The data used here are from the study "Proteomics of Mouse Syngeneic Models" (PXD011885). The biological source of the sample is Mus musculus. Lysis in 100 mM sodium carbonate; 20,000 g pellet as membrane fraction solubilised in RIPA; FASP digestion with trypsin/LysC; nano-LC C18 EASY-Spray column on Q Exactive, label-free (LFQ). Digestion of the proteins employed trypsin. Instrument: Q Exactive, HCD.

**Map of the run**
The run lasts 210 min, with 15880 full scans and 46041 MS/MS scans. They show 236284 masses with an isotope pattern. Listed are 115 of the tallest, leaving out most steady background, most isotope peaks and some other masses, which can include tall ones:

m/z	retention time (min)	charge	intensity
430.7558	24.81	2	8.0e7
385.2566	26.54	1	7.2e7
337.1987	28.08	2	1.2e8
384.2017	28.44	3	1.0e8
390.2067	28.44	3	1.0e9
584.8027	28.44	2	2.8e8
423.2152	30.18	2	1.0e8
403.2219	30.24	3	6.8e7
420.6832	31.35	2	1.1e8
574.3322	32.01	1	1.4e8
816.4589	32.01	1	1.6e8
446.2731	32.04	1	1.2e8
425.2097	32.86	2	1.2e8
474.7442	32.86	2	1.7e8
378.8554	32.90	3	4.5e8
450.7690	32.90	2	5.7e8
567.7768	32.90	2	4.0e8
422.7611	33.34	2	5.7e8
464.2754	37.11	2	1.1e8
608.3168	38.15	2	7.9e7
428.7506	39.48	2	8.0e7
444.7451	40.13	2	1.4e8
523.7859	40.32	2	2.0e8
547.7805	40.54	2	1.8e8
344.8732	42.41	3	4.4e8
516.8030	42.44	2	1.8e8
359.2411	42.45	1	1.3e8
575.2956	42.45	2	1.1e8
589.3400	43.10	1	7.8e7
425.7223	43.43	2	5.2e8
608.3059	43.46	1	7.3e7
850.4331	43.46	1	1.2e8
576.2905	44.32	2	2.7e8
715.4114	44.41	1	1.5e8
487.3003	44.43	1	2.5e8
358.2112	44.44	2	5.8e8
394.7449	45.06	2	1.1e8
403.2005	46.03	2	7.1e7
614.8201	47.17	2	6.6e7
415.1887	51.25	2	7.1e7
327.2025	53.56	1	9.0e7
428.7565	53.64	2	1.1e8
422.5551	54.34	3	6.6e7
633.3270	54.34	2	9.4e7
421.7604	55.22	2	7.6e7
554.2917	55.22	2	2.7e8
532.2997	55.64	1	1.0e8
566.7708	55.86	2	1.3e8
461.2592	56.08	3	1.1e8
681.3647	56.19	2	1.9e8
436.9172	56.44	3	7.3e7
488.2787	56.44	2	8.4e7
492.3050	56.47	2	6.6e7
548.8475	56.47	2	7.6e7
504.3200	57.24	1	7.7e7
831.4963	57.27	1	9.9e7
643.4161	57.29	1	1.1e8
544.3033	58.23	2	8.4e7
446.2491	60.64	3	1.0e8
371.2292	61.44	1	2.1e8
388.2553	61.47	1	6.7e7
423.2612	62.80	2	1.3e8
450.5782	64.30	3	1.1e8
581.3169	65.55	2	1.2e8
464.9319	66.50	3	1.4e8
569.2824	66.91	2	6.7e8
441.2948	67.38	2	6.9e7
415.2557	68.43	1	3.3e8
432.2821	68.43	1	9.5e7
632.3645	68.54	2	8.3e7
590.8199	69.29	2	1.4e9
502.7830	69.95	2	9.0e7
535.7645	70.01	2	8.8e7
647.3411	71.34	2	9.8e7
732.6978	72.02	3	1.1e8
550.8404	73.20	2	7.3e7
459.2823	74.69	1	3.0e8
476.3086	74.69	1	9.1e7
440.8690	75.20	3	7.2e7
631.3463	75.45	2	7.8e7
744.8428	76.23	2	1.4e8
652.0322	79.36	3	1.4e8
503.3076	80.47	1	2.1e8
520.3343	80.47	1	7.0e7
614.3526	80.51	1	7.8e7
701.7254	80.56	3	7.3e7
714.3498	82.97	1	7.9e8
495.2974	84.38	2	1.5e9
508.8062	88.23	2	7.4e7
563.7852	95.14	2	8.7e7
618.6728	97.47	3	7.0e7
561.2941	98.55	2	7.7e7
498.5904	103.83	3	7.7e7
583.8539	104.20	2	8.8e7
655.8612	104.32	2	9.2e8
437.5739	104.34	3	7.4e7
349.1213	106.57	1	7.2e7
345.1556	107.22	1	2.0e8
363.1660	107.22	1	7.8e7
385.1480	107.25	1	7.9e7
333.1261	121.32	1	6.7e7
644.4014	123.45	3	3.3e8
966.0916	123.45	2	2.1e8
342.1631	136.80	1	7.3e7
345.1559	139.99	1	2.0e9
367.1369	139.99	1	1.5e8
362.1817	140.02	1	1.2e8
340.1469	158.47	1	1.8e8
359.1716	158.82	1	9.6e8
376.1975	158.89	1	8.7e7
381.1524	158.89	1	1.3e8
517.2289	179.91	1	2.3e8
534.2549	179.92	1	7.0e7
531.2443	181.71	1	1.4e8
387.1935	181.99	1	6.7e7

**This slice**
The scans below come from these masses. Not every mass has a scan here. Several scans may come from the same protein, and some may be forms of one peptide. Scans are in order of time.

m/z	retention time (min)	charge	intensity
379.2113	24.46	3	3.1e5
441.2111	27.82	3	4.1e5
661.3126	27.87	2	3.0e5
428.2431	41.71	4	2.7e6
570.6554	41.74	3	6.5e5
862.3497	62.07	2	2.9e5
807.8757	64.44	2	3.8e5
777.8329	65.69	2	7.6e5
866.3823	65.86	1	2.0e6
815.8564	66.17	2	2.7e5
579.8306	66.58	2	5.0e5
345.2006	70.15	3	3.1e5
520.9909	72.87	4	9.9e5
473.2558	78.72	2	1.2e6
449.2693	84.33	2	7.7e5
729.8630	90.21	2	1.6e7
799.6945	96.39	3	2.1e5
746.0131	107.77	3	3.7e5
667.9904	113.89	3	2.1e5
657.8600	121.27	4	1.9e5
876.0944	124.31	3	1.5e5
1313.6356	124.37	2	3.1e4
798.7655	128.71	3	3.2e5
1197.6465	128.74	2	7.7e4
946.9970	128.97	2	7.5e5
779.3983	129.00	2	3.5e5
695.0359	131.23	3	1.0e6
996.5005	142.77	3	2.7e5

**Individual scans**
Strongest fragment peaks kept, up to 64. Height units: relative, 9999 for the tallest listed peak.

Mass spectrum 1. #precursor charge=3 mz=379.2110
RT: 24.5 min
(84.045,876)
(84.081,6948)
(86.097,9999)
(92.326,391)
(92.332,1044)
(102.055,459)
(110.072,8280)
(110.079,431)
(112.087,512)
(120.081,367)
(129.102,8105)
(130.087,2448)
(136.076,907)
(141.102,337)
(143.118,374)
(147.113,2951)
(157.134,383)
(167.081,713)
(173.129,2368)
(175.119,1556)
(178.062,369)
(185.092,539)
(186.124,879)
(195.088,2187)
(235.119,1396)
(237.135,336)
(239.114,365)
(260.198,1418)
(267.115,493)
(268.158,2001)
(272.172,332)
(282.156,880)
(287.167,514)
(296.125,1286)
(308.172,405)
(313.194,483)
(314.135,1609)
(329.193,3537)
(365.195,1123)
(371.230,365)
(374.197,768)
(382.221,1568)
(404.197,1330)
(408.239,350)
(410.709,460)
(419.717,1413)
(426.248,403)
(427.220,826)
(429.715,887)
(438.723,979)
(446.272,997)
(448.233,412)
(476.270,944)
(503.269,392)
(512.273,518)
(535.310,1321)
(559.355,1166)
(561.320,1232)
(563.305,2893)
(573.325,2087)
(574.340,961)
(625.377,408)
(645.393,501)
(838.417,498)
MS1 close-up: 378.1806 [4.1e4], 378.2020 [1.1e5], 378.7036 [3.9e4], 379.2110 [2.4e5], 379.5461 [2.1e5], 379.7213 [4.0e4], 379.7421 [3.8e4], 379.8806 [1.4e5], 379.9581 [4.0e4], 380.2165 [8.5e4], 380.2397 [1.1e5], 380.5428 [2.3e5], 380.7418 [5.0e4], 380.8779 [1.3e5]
Annotation: immonium E-H2O 84.045; immonium K-NH3 84.081; immonium L/I 86.097; immonium E 102.055; immonium H 110.072; immonium R-NH3 112.087; y1-H2O 129.102; y1-NH3 130.087; y1 147.113; int PS-H2O 167.081; int PS 185.092; int PH 235.119; y2 260.198; b5²⁺ 282.156; y5²⁺ 287.167; int PSE-H2O 296.125; int PSE 314.135; b3 329.193; b7-H2O²⁺ 365.195; y3-H2O 371.230; b7²⁺ 374.197; b4-H2O 408.239; b4 426.248; int PSEL 427.220; b8-H2O²⁺ 429.715; b8²⁺ 438.723; y4 476.270; a5 535.310; b5 563.305; y5 573.325
Ranking:
#1 RATPHPSELK (confidence 90%)
Source protein: Protein scribble homolog (Scrib, Q80U72)

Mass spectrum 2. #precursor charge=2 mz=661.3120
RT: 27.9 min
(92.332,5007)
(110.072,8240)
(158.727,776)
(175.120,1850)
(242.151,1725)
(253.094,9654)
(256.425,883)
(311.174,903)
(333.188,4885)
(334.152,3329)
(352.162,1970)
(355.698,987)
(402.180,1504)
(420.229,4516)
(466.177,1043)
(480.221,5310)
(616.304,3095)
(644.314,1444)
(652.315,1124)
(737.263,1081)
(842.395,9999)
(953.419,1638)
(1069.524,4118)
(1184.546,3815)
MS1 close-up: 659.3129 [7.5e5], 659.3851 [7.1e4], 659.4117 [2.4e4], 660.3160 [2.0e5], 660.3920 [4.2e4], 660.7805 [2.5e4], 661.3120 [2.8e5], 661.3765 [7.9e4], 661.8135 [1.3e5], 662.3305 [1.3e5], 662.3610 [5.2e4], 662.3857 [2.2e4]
Annotation: immonium H 110.072; y1 175.120; b2 253.094; y3 333.188; b3-H2O 334.152; b3 352.162; b4 480.221; y6 616.304; p-H2O²⁺ 652.315; y8 842.395; y9-NH3 953.419; y10 1069.524; y11 1184.546
Ranking:
#1 HDVQPEPADGTR (confidence 99%)
Source protein: Metal transporter CNNM3 (Cnnm3, Q32NY4)

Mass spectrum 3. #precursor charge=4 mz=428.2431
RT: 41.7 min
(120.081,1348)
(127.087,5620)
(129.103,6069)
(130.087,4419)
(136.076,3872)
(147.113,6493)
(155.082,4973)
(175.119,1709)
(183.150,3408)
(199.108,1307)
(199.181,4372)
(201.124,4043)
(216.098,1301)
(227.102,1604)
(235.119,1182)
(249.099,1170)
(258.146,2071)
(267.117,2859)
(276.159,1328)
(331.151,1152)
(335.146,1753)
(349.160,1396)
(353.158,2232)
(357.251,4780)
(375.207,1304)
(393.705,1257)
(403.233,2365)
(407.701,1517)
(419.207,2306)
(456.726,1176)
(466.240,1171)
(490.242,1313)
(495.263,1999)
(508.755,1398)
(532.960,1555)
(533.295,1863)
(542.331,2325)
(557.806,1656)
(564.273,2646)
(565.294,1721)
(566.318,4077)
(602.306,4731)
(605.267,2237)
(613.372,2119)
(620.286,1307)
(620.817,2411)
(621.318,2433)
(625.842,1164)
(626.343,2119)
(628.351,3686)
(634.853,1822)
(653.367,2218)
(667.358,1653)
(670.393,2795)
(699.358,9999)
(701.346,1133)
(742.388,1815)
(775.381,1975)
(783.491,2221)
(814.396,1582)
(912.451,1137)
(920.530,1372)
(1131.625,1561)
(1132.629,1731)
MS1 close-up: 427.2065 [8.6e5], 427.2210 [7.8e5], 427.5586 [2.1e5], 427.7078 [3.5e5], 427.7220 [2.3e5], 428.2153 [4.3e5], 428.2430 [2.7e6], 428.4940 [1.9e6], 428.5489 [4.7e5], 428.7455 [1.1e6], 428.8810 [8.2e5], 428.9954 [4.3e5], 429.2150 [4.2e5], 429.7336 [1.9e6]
Annotation: y1-H2O 129.103; y1-NH3 130.087; y1 147.113; a2 199.181; int SQH-H2O 335.146; int HPN 349.160; int SQH 353.158; y3 357.251; int LSQH 466.240; y13³⁺ 495.263; y14³⁺ 532.960; y14³⁺ M+1 533.295; y5 542.331; y10-NH3²⁺ 557.806; y10²⁺ 566.318; y11-NH3²⁺ 626.343; y11²⁺ 634.853; y6-NH3 653.367; y6 670.393; y13²⁺ 742.388; y8 920.530; y10 1131.625; y10 M+1 1132.629
Ranking:
#1 ILSQHPNHLQGQPIK (confidence 99%)
Source protein: Myb-binding protein 1A (Mybbp1a, Q7TPV4)

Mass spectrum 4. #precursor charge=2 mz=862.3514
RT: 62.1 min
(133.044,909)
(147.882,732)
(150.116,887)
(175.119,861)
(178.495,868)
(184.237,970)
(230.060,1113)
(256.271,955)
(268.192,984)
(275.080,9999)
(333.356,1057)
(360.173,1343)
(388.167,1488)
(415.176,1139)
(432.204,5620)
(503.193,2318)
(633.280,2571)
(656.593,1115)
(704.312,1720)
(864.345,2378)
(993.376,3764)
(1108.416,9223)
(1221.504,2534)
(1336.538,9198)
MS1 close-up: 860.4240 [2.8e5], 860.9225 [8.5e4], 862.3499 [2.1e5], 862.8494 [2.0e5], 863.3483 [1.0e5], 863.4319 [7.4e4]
Annotation: a1 133.044; y1 175.119; b2 275.080; a3 360.173; b3 388.167; y3-NH3 415.176; y3 432.204; b4 503.193; y5 633.280; y6 704.312; y7 864.345; y8 993.376; y9 1108.416; y10 1221.504; y11 1336.538
Ranking:
#1 C(+57.02)NIDIDEC(+57.02)ASNPC(+57.02)R (confidence 99%)
Source protein: Neurogenic locus notch homolog protein 2 (Notch2, O35516)

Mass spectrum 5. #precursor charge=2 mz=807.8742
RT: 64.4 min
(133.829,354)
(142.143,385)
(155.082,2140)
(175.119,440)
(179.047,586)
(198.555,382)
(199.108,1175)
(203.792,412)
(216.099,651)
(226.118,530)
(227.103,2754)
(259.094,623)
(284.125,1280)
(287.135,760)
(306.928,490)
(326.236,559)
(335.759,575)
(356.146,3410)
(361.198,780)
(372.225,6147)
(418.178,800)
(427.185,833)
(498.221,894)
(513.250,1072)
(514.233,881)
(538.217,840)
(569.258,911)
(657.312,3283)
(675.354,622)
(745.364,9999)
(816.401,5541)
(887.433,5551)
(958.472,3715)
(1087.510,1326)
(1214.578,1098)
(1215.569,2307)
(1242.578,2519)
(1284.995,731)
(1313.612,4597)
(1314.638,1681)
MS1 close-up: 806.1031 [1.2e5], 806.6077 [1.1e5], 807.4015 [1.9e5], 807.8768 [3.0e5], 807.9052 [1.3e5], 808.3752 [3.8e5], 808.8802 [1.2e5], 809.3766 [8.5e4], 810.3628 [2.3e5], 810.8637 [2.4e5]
Annotation: b2-H2O 155.082; y1 175.119; int PT 199.108; int EP 227.103; int EE 259.094; b3-H2O 284.125; int EPE 356.146; y2 361.198; int PEEA 427.185; int PEEAA 498.221; int PEEAAA 569.258; y12²⁺ 657.312; y6 745.364; y7 816.401; y8 887.433; y9 958.472; y10 1087.510; y12 1313.612
Ranking:
#1 ATEPEEAAAPTGEWR (confidence 99%)
Source protein: Metal transporter CNNM3 (Cnnm3, Q32NY4)

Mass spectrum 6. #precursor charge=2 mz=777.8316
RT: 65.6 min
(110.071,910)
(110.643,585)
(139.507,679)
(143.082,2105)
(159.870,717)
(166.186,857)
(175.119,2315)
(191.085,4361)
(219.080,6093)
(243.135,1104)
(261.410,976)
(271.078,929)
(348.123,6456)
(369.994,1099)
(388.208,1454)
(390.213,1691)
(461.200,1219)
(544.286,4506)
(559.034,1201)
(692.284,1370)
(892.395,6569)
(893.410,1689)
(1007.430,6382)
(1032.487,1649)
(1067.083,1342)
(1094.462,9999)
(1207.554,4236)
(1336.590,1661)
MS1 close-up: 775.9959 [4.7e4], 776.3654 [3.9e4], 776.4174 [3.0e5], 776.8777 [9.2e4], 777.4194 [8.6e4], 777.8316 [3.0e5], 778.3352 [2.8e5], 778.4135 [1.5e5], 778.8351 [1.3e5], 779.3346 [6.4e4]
Annotation: y1 175.119; a2 191.085; b2 219.080; int EL 243.135; b3 348.123; b4 461.200; y5 692.284; y7 892.395; y8 1007.430; y9 1094.462; y10 1207.554; y11 1336.590
Ranking:
#1 SMELSDISNENC(+57.02)R (confidence 99%)
Source protein: Transmembrane glycoprotein NMB (Gpnmb, Q99P91)

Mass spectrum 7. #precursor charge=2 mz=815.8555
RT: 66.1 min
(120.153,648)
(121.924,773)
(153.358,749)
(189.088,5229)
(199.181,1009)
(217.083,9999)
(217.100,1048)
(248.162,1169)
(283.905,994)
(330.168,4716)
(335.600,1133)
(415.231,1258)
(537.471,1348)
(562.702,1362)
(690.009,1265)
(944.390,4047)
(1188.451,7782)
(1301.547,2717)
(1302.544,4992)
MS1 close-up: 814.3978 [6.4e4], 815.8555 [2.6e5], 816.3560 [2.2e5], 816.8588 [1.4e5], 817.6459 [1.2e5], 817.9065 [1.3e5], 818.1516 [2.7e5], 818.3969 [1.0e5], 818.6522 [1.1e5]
Annotation: a2 189.088; b2 217.083; y2 248.162; b3 330.168; y8 944.390; y10 1188.451; y11 1301.547
Ranking:
#1 SEILDESEDYSDTK (confidence 90%)
Source protein: Metal transporter CNNM3 (Cnnm3, Q32NY4)

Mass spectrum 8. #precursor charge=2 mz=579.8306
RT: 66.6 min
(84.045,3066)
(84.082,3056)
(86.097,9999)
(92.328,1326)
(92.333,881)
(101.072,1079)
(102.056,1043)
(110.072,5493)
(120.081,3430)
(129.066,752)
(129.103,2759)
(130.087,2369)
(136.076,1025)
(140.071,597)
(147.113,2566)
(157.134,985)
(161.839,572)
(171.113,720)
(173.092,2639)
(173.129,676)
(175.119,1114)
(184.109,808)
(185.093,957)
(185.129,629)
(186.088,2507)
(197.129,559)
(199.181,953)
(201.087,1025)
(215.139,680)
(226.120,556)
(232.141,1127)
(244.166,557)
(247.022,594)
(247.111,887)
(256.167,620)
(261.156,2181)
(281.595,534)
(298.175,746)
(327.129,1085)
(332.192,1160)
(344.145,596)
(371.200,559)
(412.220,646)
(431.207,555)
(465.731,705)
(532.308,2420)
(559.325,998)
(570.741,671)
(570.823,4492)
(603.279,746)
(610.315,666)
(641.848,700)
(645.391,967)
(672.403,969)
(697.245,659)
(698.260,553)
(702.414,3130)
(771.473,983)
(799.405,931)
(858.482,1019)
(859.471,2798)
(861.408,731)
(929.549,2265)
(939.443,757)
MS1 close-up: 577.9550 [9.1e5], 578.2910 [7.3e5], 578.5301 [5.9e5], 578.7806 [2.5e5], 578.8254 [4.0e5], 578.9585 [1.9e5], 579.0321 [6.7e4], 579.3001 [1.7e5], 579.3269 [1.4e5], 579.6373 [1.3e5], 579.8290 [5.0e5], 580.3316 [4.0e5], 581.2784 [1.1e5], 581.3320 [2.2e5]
Annotation: immonium Q-NH3 84.045; immonium K-NH3 84.082; immonium L/I 86.097; a1 101.072; y1-H2O 129.103; y1-NH3 130.087; y1 147.113; int AGG 186.088; y3 261.156; b4-NH3 327.129; y4 332.192; y6 532.308; p-H2O²⁺ 570.823; b7-NH3 610.315; y7 645.391; y8 702.414; y11 929.549
Ranking:
#1 QTGGLGISIAGGK (confidence 99%)
Source protein: Protein scribble homolog (Scrib, Q80U72)

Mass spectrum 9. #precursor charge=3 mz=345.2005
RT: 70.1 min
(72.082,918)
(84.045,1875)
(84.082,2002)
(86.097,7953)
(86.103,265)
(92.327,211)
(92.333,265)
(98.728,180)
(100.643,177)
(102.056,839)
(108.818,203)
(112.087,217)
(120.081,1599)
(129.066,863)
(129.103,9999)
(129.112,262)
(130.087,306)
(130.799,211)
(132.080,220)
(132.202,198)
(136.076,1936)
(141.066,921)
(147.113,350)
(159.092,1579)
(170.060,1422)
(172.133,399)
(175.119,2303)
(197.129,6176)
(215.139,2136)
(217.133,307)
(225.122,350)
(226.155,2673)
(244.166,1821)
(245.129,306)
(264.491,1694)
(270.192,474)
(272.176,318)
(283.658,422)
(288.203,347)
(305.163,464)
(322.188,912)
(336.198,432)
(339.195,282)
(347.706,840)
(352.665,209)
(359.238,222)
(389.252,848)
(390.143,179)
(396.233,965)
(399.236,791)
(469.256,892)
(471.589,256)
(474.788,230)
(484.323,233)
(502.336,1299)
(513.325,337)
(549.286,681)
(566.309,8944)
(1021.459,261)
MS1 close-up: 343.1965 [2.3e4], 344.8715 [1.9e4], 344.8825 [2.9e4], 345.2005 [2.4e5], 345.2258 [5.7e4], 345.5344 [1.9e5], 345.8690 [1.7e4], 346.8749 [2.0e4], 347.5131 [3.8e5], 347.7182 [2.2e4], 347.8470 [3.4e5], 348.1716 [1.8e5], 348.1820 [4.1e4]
Annotation: immonium E-H2O 84.045; immonium K-NH3 84.082; immonium L/I 86.097; a1 102.056; immonium R-NH3 112.087; immonium F 120.081; immonium R 129.112; y1 175.119; a2 215.139; b2-H2O 225.122; y6³⁺ 264.491; y4²⁺ 283.658; y2-NH3 305.163; y2 322.188; p-H2O³⁺ 339.195; y5²⁺ 347.706; y6²⁺ 396.233; y3 469.256; y4-NH3 549.286; y4 566.309
Ranking:
#1 ELPKPFFR (confidence 99%)
Source protein: Protein scribble homolog (Scrib, Q80U72)

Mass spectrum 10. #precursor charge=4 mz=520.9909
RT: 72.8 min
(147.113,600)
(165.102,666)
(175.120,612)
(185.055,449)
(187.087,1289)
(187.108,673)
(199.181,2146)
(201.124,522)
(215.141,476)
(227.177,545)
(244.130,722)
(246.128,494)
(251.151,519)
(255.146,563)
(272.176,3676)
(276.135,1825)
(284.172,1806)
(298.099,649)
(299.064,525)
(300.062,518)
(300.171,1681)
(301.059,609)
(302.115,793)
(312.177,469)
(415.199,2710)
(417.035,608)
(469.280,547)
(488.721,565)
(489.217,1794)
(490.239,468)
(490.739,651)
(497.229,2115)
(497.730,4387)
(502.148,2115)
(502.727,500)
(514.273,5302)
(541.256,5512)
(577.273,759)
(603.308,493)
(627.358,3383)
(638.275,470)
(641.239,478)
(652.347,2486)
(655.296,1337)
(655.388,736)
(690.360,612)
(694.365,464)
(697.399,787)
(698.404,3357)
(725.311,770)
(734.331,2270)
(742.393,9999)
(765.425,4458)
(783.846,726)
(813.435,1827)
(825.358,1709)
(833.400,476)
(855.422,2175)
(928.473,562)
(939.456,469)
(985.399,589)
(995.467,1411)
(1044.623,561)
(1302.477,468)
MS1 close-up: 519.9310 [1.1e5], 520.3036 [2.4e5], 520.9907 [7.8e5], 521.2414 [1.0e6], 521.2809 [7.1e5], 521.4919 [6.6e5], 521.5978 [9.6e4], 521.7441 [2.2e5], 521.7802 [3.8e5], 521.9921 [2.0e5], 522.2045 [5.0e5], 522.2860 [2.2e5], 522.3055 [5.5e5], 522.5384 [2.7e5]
Annotation: y1 147.113; y2 284.172; y4 541.256; y5-NH3 638.275; y5 655.296; y6-NH3 725.311; y13²⁺ 783.846; y7 855.422; b9 995.467
Ranking:
#1 AGLLC(+57.02)HLDDAC(+57.02)ISNPC(+57.02)HK (confidence 90%)
Source protein: Neurogenic locus notch homolog protein 2 (Notch2, O35516)

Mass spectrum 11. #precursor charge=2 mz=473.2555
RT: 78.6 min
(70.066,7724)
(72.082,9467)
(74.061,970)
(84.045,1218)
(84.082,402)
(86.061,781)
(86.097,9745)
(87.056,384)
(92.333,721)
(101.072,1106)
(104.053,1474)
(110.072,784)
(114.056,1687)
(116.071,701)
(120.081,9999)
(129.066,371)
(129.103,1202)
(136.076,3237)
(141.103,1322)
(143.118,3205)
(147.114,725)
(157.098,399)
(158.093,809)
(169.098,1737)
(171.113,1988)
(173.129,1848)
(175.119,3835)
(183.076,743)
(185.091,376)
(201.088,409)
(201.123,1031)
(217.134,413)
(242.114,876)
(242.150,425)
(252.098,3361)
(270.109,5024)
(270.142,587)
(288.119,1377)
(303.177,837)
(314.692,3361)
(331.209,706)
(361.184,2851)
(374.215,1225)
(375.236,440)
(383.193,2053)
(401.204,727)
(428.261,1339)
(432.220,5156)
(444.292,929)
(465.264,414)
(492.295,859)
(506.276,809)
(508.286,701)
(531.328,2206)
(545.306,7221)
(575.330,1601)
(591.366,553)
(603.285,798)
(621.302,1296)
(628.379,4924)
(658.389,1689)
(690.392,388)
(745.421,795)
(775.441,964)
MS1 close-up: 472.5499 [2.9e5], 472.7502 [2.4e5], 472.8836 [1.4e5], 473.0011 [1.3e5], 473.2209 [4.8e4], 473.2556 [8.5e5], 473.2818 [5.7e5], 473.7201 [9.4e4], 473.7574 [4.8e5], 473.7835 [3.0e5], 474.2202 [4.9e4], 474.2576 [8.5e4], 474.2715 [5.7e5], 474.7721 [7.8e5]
Annotation: immonium E-H2O 84.045; a1 86.061; immonium L/I 86.097; b1 114.056; y1-NH3 158.093; y1 175.119; b2-H2O 183.076; b2 201.088; int LAG 242.150; b3-H2O 270.109; b3 288.119; y3 361.184; b4-H2O 383.193; b4 401.204; y4 432.220; y5 545.306; y6 658.389; y7 745.421
Ranking:
#1 (+42.01)-ASSLLAGER (confidence 99%)
Source protein: Vacuolar ATPase assembly protein VMA12 (Vma12, Q5SYH2)

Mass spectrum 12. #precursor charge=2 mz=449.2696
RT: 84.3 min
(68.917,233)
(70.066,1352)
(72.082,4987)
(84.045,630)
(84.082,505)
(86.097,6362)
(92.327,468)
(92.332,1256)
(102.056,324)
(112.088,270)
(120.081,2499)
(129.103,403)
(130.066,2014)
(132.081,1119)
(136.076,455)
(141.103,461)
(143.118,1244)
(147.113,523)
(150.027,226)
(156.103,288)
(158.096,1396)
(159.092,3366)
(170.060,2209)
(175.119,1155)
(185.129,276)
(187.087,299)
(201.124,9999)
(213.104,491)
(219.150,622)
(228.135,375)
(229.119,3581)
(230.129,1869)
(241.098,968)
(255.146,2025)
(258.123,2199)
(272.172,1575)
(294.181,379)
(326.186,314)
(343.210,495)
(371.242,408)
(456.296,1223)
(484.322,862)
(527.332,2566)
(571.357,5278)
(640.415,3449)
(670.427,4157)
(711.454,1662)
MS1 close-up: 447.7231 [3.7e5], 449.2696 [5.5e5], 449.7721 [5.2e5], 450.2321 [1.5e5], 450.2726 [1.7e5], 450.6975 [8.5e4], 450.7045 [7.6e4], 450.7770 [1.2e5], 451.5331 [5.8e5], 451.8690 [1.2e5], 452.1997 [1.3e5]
Annotation: immonium P 70.066; immonium L/I 86.097; immonium R-NH3 112.088; immonium W 159.092; y1 175.119; a2 230.129; y2-NH3 255.146; b2 258.123; y2 272.172; y3-NH3 326.186; y3 343.210; y4 456.296; y5 527.332; y6 640.415; y7 711.454
Ranking:
#1 WALALAPR (confidence 99%)
Source protein: Metal transporter CNNM3 (Cnnm3, Q32NY4)

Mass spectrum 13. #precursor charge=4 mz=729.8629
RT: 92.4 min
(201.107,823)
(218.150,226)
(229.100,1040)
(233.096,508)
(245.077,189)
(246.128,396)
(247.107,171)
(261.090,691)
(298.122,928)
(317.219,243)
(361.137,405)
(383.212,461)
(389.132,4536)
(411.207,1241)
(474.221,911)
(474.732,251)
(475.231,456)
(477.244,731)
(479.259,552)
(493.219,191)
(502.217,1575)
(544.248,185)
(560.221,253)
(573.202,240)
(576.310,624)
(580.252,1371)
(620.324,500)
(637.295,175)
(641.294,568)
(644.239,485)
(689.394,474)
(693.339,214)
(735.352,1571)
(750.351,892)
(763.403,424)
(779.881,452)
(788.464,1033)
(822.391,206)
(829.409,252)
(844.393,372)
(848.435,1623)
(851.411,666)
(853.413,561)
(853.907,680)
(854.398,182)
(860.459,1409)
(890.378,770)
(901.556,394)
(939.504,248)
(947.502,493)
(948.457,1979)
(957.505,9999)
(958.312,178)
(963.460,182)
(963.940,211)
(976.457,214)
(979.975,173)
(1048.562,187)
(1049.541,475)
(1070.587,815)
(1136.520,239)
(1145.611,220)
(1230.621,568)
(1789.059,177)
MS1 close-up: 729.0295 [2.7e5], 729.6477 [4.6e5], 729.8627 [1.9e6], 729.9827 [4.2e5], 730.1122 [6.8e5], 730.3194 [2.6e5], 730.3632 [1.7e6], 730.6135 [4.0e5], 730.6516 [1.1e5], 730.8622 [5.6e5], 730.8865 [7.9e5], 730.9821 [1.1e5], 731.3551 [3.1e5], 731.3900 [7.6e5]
Annotation: y2 218.150; y3 317.219; y6 620.324; y7 735.352; b14-H2O²⁺ 779.881; b15-H2O²⁺ 844.393; y8 848.435; b15²⁺ 853.413; b15²⁺ M+1 853.907; y9 947.502; b17-H2O²⁺ 976.457; y10 1048.562
Ranking:
#1 GKPVQHFMNTSTFTEYTVLDESSVAK (confidence 90%)
Source protein: All-trans-retinol dehydrogenase [NAD(+)] ADH7 (Adh7, Q64437)

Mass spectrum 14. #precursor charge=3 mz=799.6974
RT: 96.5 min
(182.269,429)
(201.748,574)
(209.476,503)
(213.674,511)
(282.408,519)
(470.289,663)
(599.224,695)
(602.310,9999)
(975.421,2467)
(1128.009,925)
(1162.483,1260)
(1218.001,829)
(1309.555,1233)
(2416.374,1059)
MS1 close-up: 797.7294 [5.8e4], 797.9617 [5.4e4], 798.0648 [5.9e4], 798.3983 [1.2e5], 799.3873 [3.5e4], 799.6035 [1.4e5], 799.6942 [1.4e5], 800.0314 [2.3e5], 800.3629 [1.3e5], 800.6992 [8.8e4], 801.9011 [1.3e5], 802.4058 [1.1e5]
Annotation: y5 602.310; y8 975.421; y19²⁺ 1128.009; b11 1162.483; b12 1309.555
Ranking:
#1 AASGAERPDFC(+57.02)FLEEDPGLC(+57.02)R (confidence 90%)
Source protein: Tissue factor pathway inhibitor (Tfpi, O54819)

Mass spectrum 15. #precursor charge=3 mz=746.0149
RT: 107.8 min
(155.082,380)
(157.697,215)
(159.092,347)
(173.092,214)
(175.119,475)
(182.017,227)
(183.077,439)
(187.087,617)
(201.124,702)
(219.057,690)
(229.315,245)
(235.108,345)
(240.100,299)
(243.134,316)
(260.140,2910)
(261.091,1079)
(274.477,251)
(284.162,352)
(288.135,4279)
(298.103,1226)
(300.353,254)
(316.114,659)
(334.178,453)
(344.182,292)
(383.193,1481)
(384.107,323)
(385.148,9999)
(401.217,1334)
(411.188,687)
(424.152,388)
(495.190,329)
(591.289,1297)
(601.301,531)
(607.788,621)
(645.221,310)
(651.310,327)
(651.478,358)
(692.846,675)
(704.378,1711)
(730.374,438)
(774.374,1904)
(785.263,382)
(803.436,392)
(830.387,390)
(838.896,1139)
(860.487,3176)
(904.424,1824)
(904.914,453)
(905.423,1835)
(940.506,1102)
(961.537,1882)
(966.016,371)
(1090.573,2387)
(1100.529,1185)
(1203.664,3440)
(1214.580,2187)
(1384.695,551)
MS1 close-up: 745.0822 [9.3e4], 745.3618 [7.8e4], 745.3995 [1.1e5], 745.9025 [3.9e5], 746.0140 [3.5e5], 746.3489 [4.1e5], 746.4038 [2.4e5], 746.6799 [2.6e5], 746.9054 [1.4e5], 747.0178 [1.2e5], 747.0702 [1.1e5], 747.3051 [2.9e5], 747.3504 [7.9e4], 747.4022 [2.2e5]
Annotation: immonium W 159.092; a2 173.092; y1 175.119; b2-H2O 183.077; b3-H2O 298.103; b3 316.114; int YAV 334.178; y5-NH3²⁺ 344.182; int ITW 401.217; b4-H2O 411.188; int MEY 424.152; int MEYA 495.190; y4 591.289; y9²⁺ 607.788; y11²⁺ 692.846; y5 704.378; y12²⁺ 774.374; y6 803.436; y13-NH3²⁺ 830.387; y13²⁺ 838.896; y14²⁺ 904.424; y7 940.506; y8 1100.529; y9 1214.580; y11 1384.695
Ranking:
#1 EADIMEYAVNC(+57.02)HVITWER (confidence 99%)
Source protein: Phosphatidylserine synthase 1 (Ptdss1, Q99LH2)

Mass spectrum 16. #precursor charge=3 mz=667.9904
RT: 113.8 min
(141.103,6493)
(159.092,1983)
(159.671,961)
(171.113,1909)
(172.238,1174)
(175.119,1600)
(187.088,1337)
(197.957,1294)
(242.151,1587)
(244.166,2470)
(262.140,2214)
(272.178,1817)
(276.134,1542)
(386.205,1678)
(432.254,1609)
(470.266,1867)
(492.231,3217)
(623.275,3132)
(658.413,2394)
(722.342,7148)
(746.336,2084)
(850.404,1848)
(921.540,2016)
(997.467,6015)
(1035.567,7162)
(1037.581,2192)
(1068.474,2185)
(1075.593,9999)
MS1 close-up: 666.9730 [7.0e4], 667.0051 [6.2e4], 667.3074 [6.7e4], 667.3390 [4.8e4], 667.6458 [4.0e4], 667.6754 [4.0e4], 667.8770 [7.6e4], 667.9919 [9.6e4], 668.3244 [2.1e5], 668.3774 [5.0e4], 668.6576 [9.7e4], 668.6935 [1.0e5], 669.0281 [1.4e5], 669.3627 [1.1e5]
Annotation: b2 171.113; y3-H2O²⁺ 187.088; int VAA 242.151; y2 262.140; y4 492.231; y5 623.275; y6 722.342; b7-H2O 746.336; y7 850.404; y8 997.467
Ranking:
#1 VAEDYVSVAAFQVMTEDK (confidence 90%)
Source protein: Ras-related protein Rab-24 (Rab24, P35290)

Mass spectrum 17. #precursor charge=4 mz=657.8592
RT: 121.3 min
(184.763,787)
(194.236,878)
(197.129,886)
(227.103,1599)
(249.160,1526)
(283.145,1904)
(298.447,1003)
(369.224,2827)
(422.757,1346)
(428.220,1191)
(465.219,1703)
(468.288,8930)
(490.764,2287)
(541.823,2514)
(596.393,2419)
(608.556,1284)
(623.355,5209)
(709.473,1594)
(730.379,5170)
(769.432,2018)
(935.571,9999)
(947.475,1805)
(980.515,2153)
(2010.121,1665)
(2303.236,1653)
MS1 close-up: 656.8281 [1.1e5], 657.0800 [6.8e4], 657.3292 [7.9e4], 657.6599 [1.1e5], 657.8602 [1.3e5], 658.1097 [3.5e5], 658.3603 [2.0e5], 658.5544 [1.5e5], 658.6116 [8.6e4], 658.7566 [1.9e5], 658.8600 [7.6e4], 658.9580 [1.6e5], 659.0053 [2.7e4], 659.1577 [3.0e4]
Annotation: int PE 227.103; y3 369.224; y8²⁺ 468.288; y9²⁺ 541.823; y5 596.393; y10²⁺ 623.355; y6 709.473; b6 769.432; y8 935.571
Ranking:
#1 LYLHELLEGSDIYFPEIVKPPR (confidence 90%)
Source protein: Vacuolar ATPase assembly protein VMA12 (Vma12, Q5SYH2)

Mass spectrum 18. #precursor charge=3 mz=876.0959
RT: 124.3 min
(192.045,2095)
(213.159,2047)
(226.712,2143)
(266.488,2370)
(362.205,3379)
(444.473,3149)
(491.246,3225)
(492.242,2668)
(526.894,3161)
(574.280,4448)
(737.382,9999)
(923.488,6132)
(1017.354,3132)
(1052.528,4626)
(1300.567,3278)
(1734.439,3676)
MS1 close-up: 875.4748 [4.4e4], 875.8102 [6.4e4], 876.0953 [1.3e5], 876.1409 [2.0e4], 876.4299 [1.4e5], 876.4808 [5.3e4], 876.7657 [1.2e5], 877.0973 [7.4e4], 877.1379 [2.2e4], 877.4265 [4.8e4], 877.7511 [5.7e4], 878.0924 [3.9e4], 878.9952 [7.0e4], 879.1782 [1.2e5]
Annotation: y3 362.205; y4 491.246; b6 574.280; y6 737.382; y8 923.488; y9 1052.528
Ranking:
#1 GVTTTNPLDEQEAAFESVFVETNK (confidence 90%)
Source protein: Peroxisomal membrane protein PEX13 (Pex13, Q9D0K1)

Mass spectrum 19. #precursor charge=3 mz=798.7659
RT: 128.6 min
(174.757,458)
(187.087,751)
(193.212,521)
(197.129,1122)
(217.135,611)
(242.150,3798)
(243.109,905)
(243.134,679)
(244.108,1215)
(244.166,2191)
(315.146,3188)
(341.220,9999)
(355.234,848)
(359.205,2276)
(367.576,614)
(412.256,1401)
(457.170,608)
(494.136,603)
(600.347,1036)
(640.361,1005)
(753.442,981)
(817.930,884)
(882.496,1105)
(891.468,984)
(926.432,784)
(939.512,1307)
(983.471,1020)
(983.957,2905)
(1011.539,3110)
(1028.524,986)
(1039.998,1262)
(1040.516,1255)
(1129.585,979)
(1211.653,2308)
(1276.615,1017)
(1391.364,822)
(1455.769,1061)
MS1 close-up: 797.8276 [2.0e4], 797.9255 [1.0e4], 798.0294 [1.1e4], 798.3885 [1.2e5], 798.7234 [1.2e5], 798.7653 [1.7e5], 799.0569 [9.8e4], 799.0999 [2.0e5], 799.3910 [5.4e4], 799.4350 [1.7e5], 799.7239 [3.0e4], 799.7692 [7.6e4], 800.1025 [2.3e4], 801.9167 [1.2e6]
Annotation: b3 242.150; int NQ 243.109; int IE 243.134; int WG 244.108; y2 244.166; y3 341.220; b4 355.234; y4 412.256; y6 640.361; y7 753.442; y8 882.496; b9 939.512; y9 1011.539; y11 1211.653; y13 1455.769
Ranking:
#1 AAVLWGVNQPFSIEEIEVAPPK (confidence 99%)
Source protein: All-trans-retinol dehydrogenase [NAD(+)] ADH7 (Adh7, Q64437)
Probably mixed in: AGWLDSELNMFTHQYLQPSR/3 at m/z 798.39, with b3 315.146; y3 359.205; y5 600.347; y7 891.468; y8 1028.524

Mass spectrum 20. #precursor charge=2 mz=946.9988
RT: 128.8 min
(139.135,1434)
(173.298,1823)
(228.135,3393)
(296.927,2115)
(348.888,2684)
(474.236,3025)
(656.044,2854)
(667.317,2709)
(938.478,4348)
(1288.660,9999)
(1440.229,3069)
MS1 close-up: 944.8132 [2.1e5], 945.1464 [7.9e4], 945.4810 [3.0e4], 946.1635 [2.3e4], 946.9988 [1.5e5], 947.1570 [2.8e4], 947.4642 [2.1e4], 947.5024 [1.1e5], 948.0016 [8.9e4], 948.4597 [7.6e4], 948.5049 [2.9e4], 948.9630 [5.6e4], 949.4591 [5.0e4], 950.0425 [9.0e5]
Annotation: b2 228.135; b4-H2O 474.236; p-NH3²⁺ 938.478; y11 1288.660
Ranking:
#1 INYTINIM(+15.99)ELKTNGPR (confidence 60%)
Source protein: Glutamate receptor 2 (Gria2, P23819), if the peptide is right

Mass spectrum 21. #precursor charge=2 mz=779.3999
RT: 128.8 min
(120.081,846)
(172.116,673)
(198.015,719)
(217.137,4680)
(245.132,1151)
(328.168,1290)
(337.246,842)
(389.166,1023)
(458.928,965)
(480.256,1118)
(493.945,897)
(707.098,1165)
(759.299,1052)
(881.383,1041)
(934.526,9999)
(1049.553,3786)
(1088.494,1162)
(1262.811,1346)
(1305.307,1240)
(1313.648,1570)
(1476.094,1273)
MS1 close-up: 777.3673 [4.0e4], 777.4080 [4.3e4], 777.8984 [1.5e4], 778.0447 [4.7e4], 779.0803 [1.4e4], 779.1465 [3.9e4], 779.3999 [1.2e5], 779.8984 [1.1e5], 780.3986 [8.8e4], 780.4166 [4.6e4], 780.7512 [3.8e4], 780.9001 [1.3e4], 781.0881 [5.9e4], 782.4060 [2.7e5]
Annotation: immonium F 120.081; a2 217.137; b2 245.132; b3-H2O 328.168; y4 480.256; y8 934.526; y9 1049.553; y11 1313.648
Ranking:
#1 MLTYDPMLLFTGR (confidence 90%)
Source protein: All-trans-retinol dehydrogenase [NAD(+)] ADH7 (Adh7, Q64437)

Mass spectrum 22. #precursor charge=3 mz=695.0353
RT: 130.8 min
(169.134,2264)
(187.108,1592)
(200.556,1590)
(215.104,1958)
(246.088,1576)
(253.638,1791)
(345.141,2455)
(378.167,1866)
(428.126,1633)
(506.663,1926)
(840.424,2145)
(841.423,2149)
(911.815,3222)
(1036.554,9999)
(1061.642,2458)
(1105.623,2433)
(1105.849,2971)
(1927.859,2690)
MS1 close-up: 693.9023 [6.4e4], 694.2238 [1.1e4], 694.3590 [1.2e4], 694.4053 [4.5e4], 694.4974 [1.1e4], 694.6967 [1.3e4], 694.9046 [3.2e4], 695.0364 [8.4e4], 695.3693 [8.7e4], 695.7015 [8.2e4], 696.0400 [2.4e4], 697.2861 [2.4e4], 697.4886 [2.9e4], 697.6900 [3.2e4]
Annotation: a2 187.108; b2 215.104; int TDQ 345.141; b3 378.167; y7 840.424; y7 M+1 841.423; y9 1036.554
Ranking:
#1 DVYVITDQIPVFVTMSQK (confidence 60%)
Source protein: Transmembrane glycoprotein NMB (Gpnmb, Q99P91), if the peptide is right

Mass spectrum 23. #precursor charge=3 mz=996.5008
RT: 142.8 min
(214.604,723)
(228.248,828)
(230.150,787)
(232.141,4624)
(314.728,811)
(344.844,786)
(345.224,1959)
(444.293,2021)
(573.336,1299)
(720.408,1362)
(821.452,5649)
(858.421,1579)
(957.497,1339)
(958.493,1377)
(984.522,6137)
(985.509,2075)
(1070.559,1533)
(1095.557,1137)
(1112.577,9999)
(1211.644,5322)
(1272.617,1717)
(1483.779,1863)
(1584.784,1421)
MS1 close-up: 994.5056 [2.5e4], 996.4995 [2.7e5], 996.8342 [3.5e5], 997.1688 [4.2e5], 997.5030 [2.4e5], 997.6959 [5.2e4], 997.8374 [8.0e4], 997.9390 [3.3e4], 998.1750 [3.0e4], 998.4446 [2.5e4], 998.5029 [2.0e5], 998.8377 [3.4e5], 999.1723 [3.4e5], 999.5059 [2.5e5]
Annotation: int TK 230.150; y2 232.141; y3 345.224; y4 444.293; y5 573.336; y6 720.408; y7 821.452; b8 858.421; b9 957.497; b9 M+1 958.493; y8 984.522; b10 1070.559; y9-NH3 1095.557; y9 1112.577; y10 1211.644; b12 1272.617; y13 1483.779; y14 1584.784
Ranking:
#1 DSTKPISEVLSDMTGNTVQYTFEVIGR (confidence 99%)
Source protein: a variant or close relative of All-trans-retinol dehydrogenase [NAD(+)] ADH7 (Adh7, Q64437)

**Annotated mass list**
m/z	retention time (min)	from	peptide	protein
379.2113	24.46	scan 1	RATPHPSELK	Scrib
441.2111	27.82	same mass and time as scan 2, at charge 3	HDVQPEPADGTR	Cnnm3
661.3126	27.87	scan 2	HDVQPEPADGTR	Cnnm3
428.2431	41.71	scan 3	ILSQHPNHLQGQPIK	Mybbp1a
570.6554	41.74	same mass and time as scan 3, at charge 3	ILSQHPNHLQGQPIK	Mybbp1a
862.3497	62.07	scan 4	C(+57.02)NIDIDEC(+57.02)ASNPC(+57.02)R	Notch2
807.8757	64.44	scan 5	ATEPEEAAAPTGEWR	Cnnm3
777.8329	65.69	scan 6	SMELSDISNENC(+57.02)R	Gpnmb
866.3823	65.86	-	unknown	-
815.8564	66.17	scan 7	SEILDESEDYSDTK	Cnnm3
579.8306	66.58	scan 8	QTGGLGISIAGGK	Scrib
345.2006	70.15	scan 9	ELPKPFFR	Scrib
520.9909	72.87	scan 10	AGLLC(+57.02)HLDDAC(+57.02)ISNPC(+57.02)HK	Notch2
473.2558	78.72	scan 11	(+42.01)-ASSLLAGER	Vma12
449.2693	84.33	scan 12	WALALAPR	Cnnm3
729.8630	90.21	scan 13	GKPVQHFMNTSTFTEYTVLDESSVAK	Adh7
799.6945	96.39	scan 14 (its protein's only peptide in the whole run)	AASGAERPDFC(+57.02)FLEEDPGLC(+57.02)R	Tfpi (rests on one peptide)
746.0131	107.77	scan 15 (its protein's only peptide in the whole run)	EADIMEYAVNC(+57.02)HVITWER	Ptdss1 (rests on one peptide)
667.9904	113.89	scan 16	VAEDYVSVAAFQVMTEDK	Rab24
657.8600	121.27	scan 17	LYLHELLEGSDIYFPEIVKPPR	Vma12
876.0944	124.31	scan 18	GVTTTNPLDEQEAAFESVFVETNK	Pex13
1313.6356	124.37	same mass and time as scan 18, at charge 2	GVTTTNPLDEQEAAFESVFVETNK	Pex13
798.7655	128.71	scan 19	AAVLWGVNQPFSIEEIEVAPPK	Adh7
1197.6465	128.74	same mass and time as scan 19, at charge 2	AAVLWGVNQPFSIEEIEVAPPK	Adh7
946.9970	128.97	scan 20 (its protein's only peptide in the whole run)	INYTINIM(+15.99)ELKTNGPR (uncertain)	Gria2, if the peptide is right (rests on one peptide)
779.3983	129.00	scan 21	MLTYDPMLLFTGR	Adh7
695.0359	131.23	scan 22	DVYVITDQIPVFVTMSQK (uncertain)	Gpnmb, if the peptide is right
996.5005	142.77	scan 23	DSTKPISEVLSDMTGNTVQYTFEVIGR	a variant or close relative of Adh7

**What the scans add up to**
- Scans 1, 8 and 9: 3 peptides of Protein scribble homolog (Scrib, Q80U72). These scans cover residues 50-57, 473-482 and 720-732 of its 1665 residues.
- Scans 2, 5, 7 and 12: 4 peptides of Metal transporter CNNM3 (Cnnm3, Q32NY4). These scans cover residues 92-106, 253-260, 453-466 and 615-626 of its 713 residues.
- Scans 4 and 10: 2 peptides of Neurogenic locus notch homolog protein 2 (Notch2, O35516). These scans cover residues 369-386 and 679-692 of its 2473 residues.
- Scans 11 and 17: 2 peptides of Vacuolar ATPase assembly protein VMA12 (Vma12, Q5SYH2). These scans cover residues 2-10 and 74-95 of its 208 residues.
- Scans 13, 19, 21 and 23: 4 peptides of All-trans-retinol dehydrogenase [NAD(+)] ADH7 (Adh7, Q64437) or of its close relatives.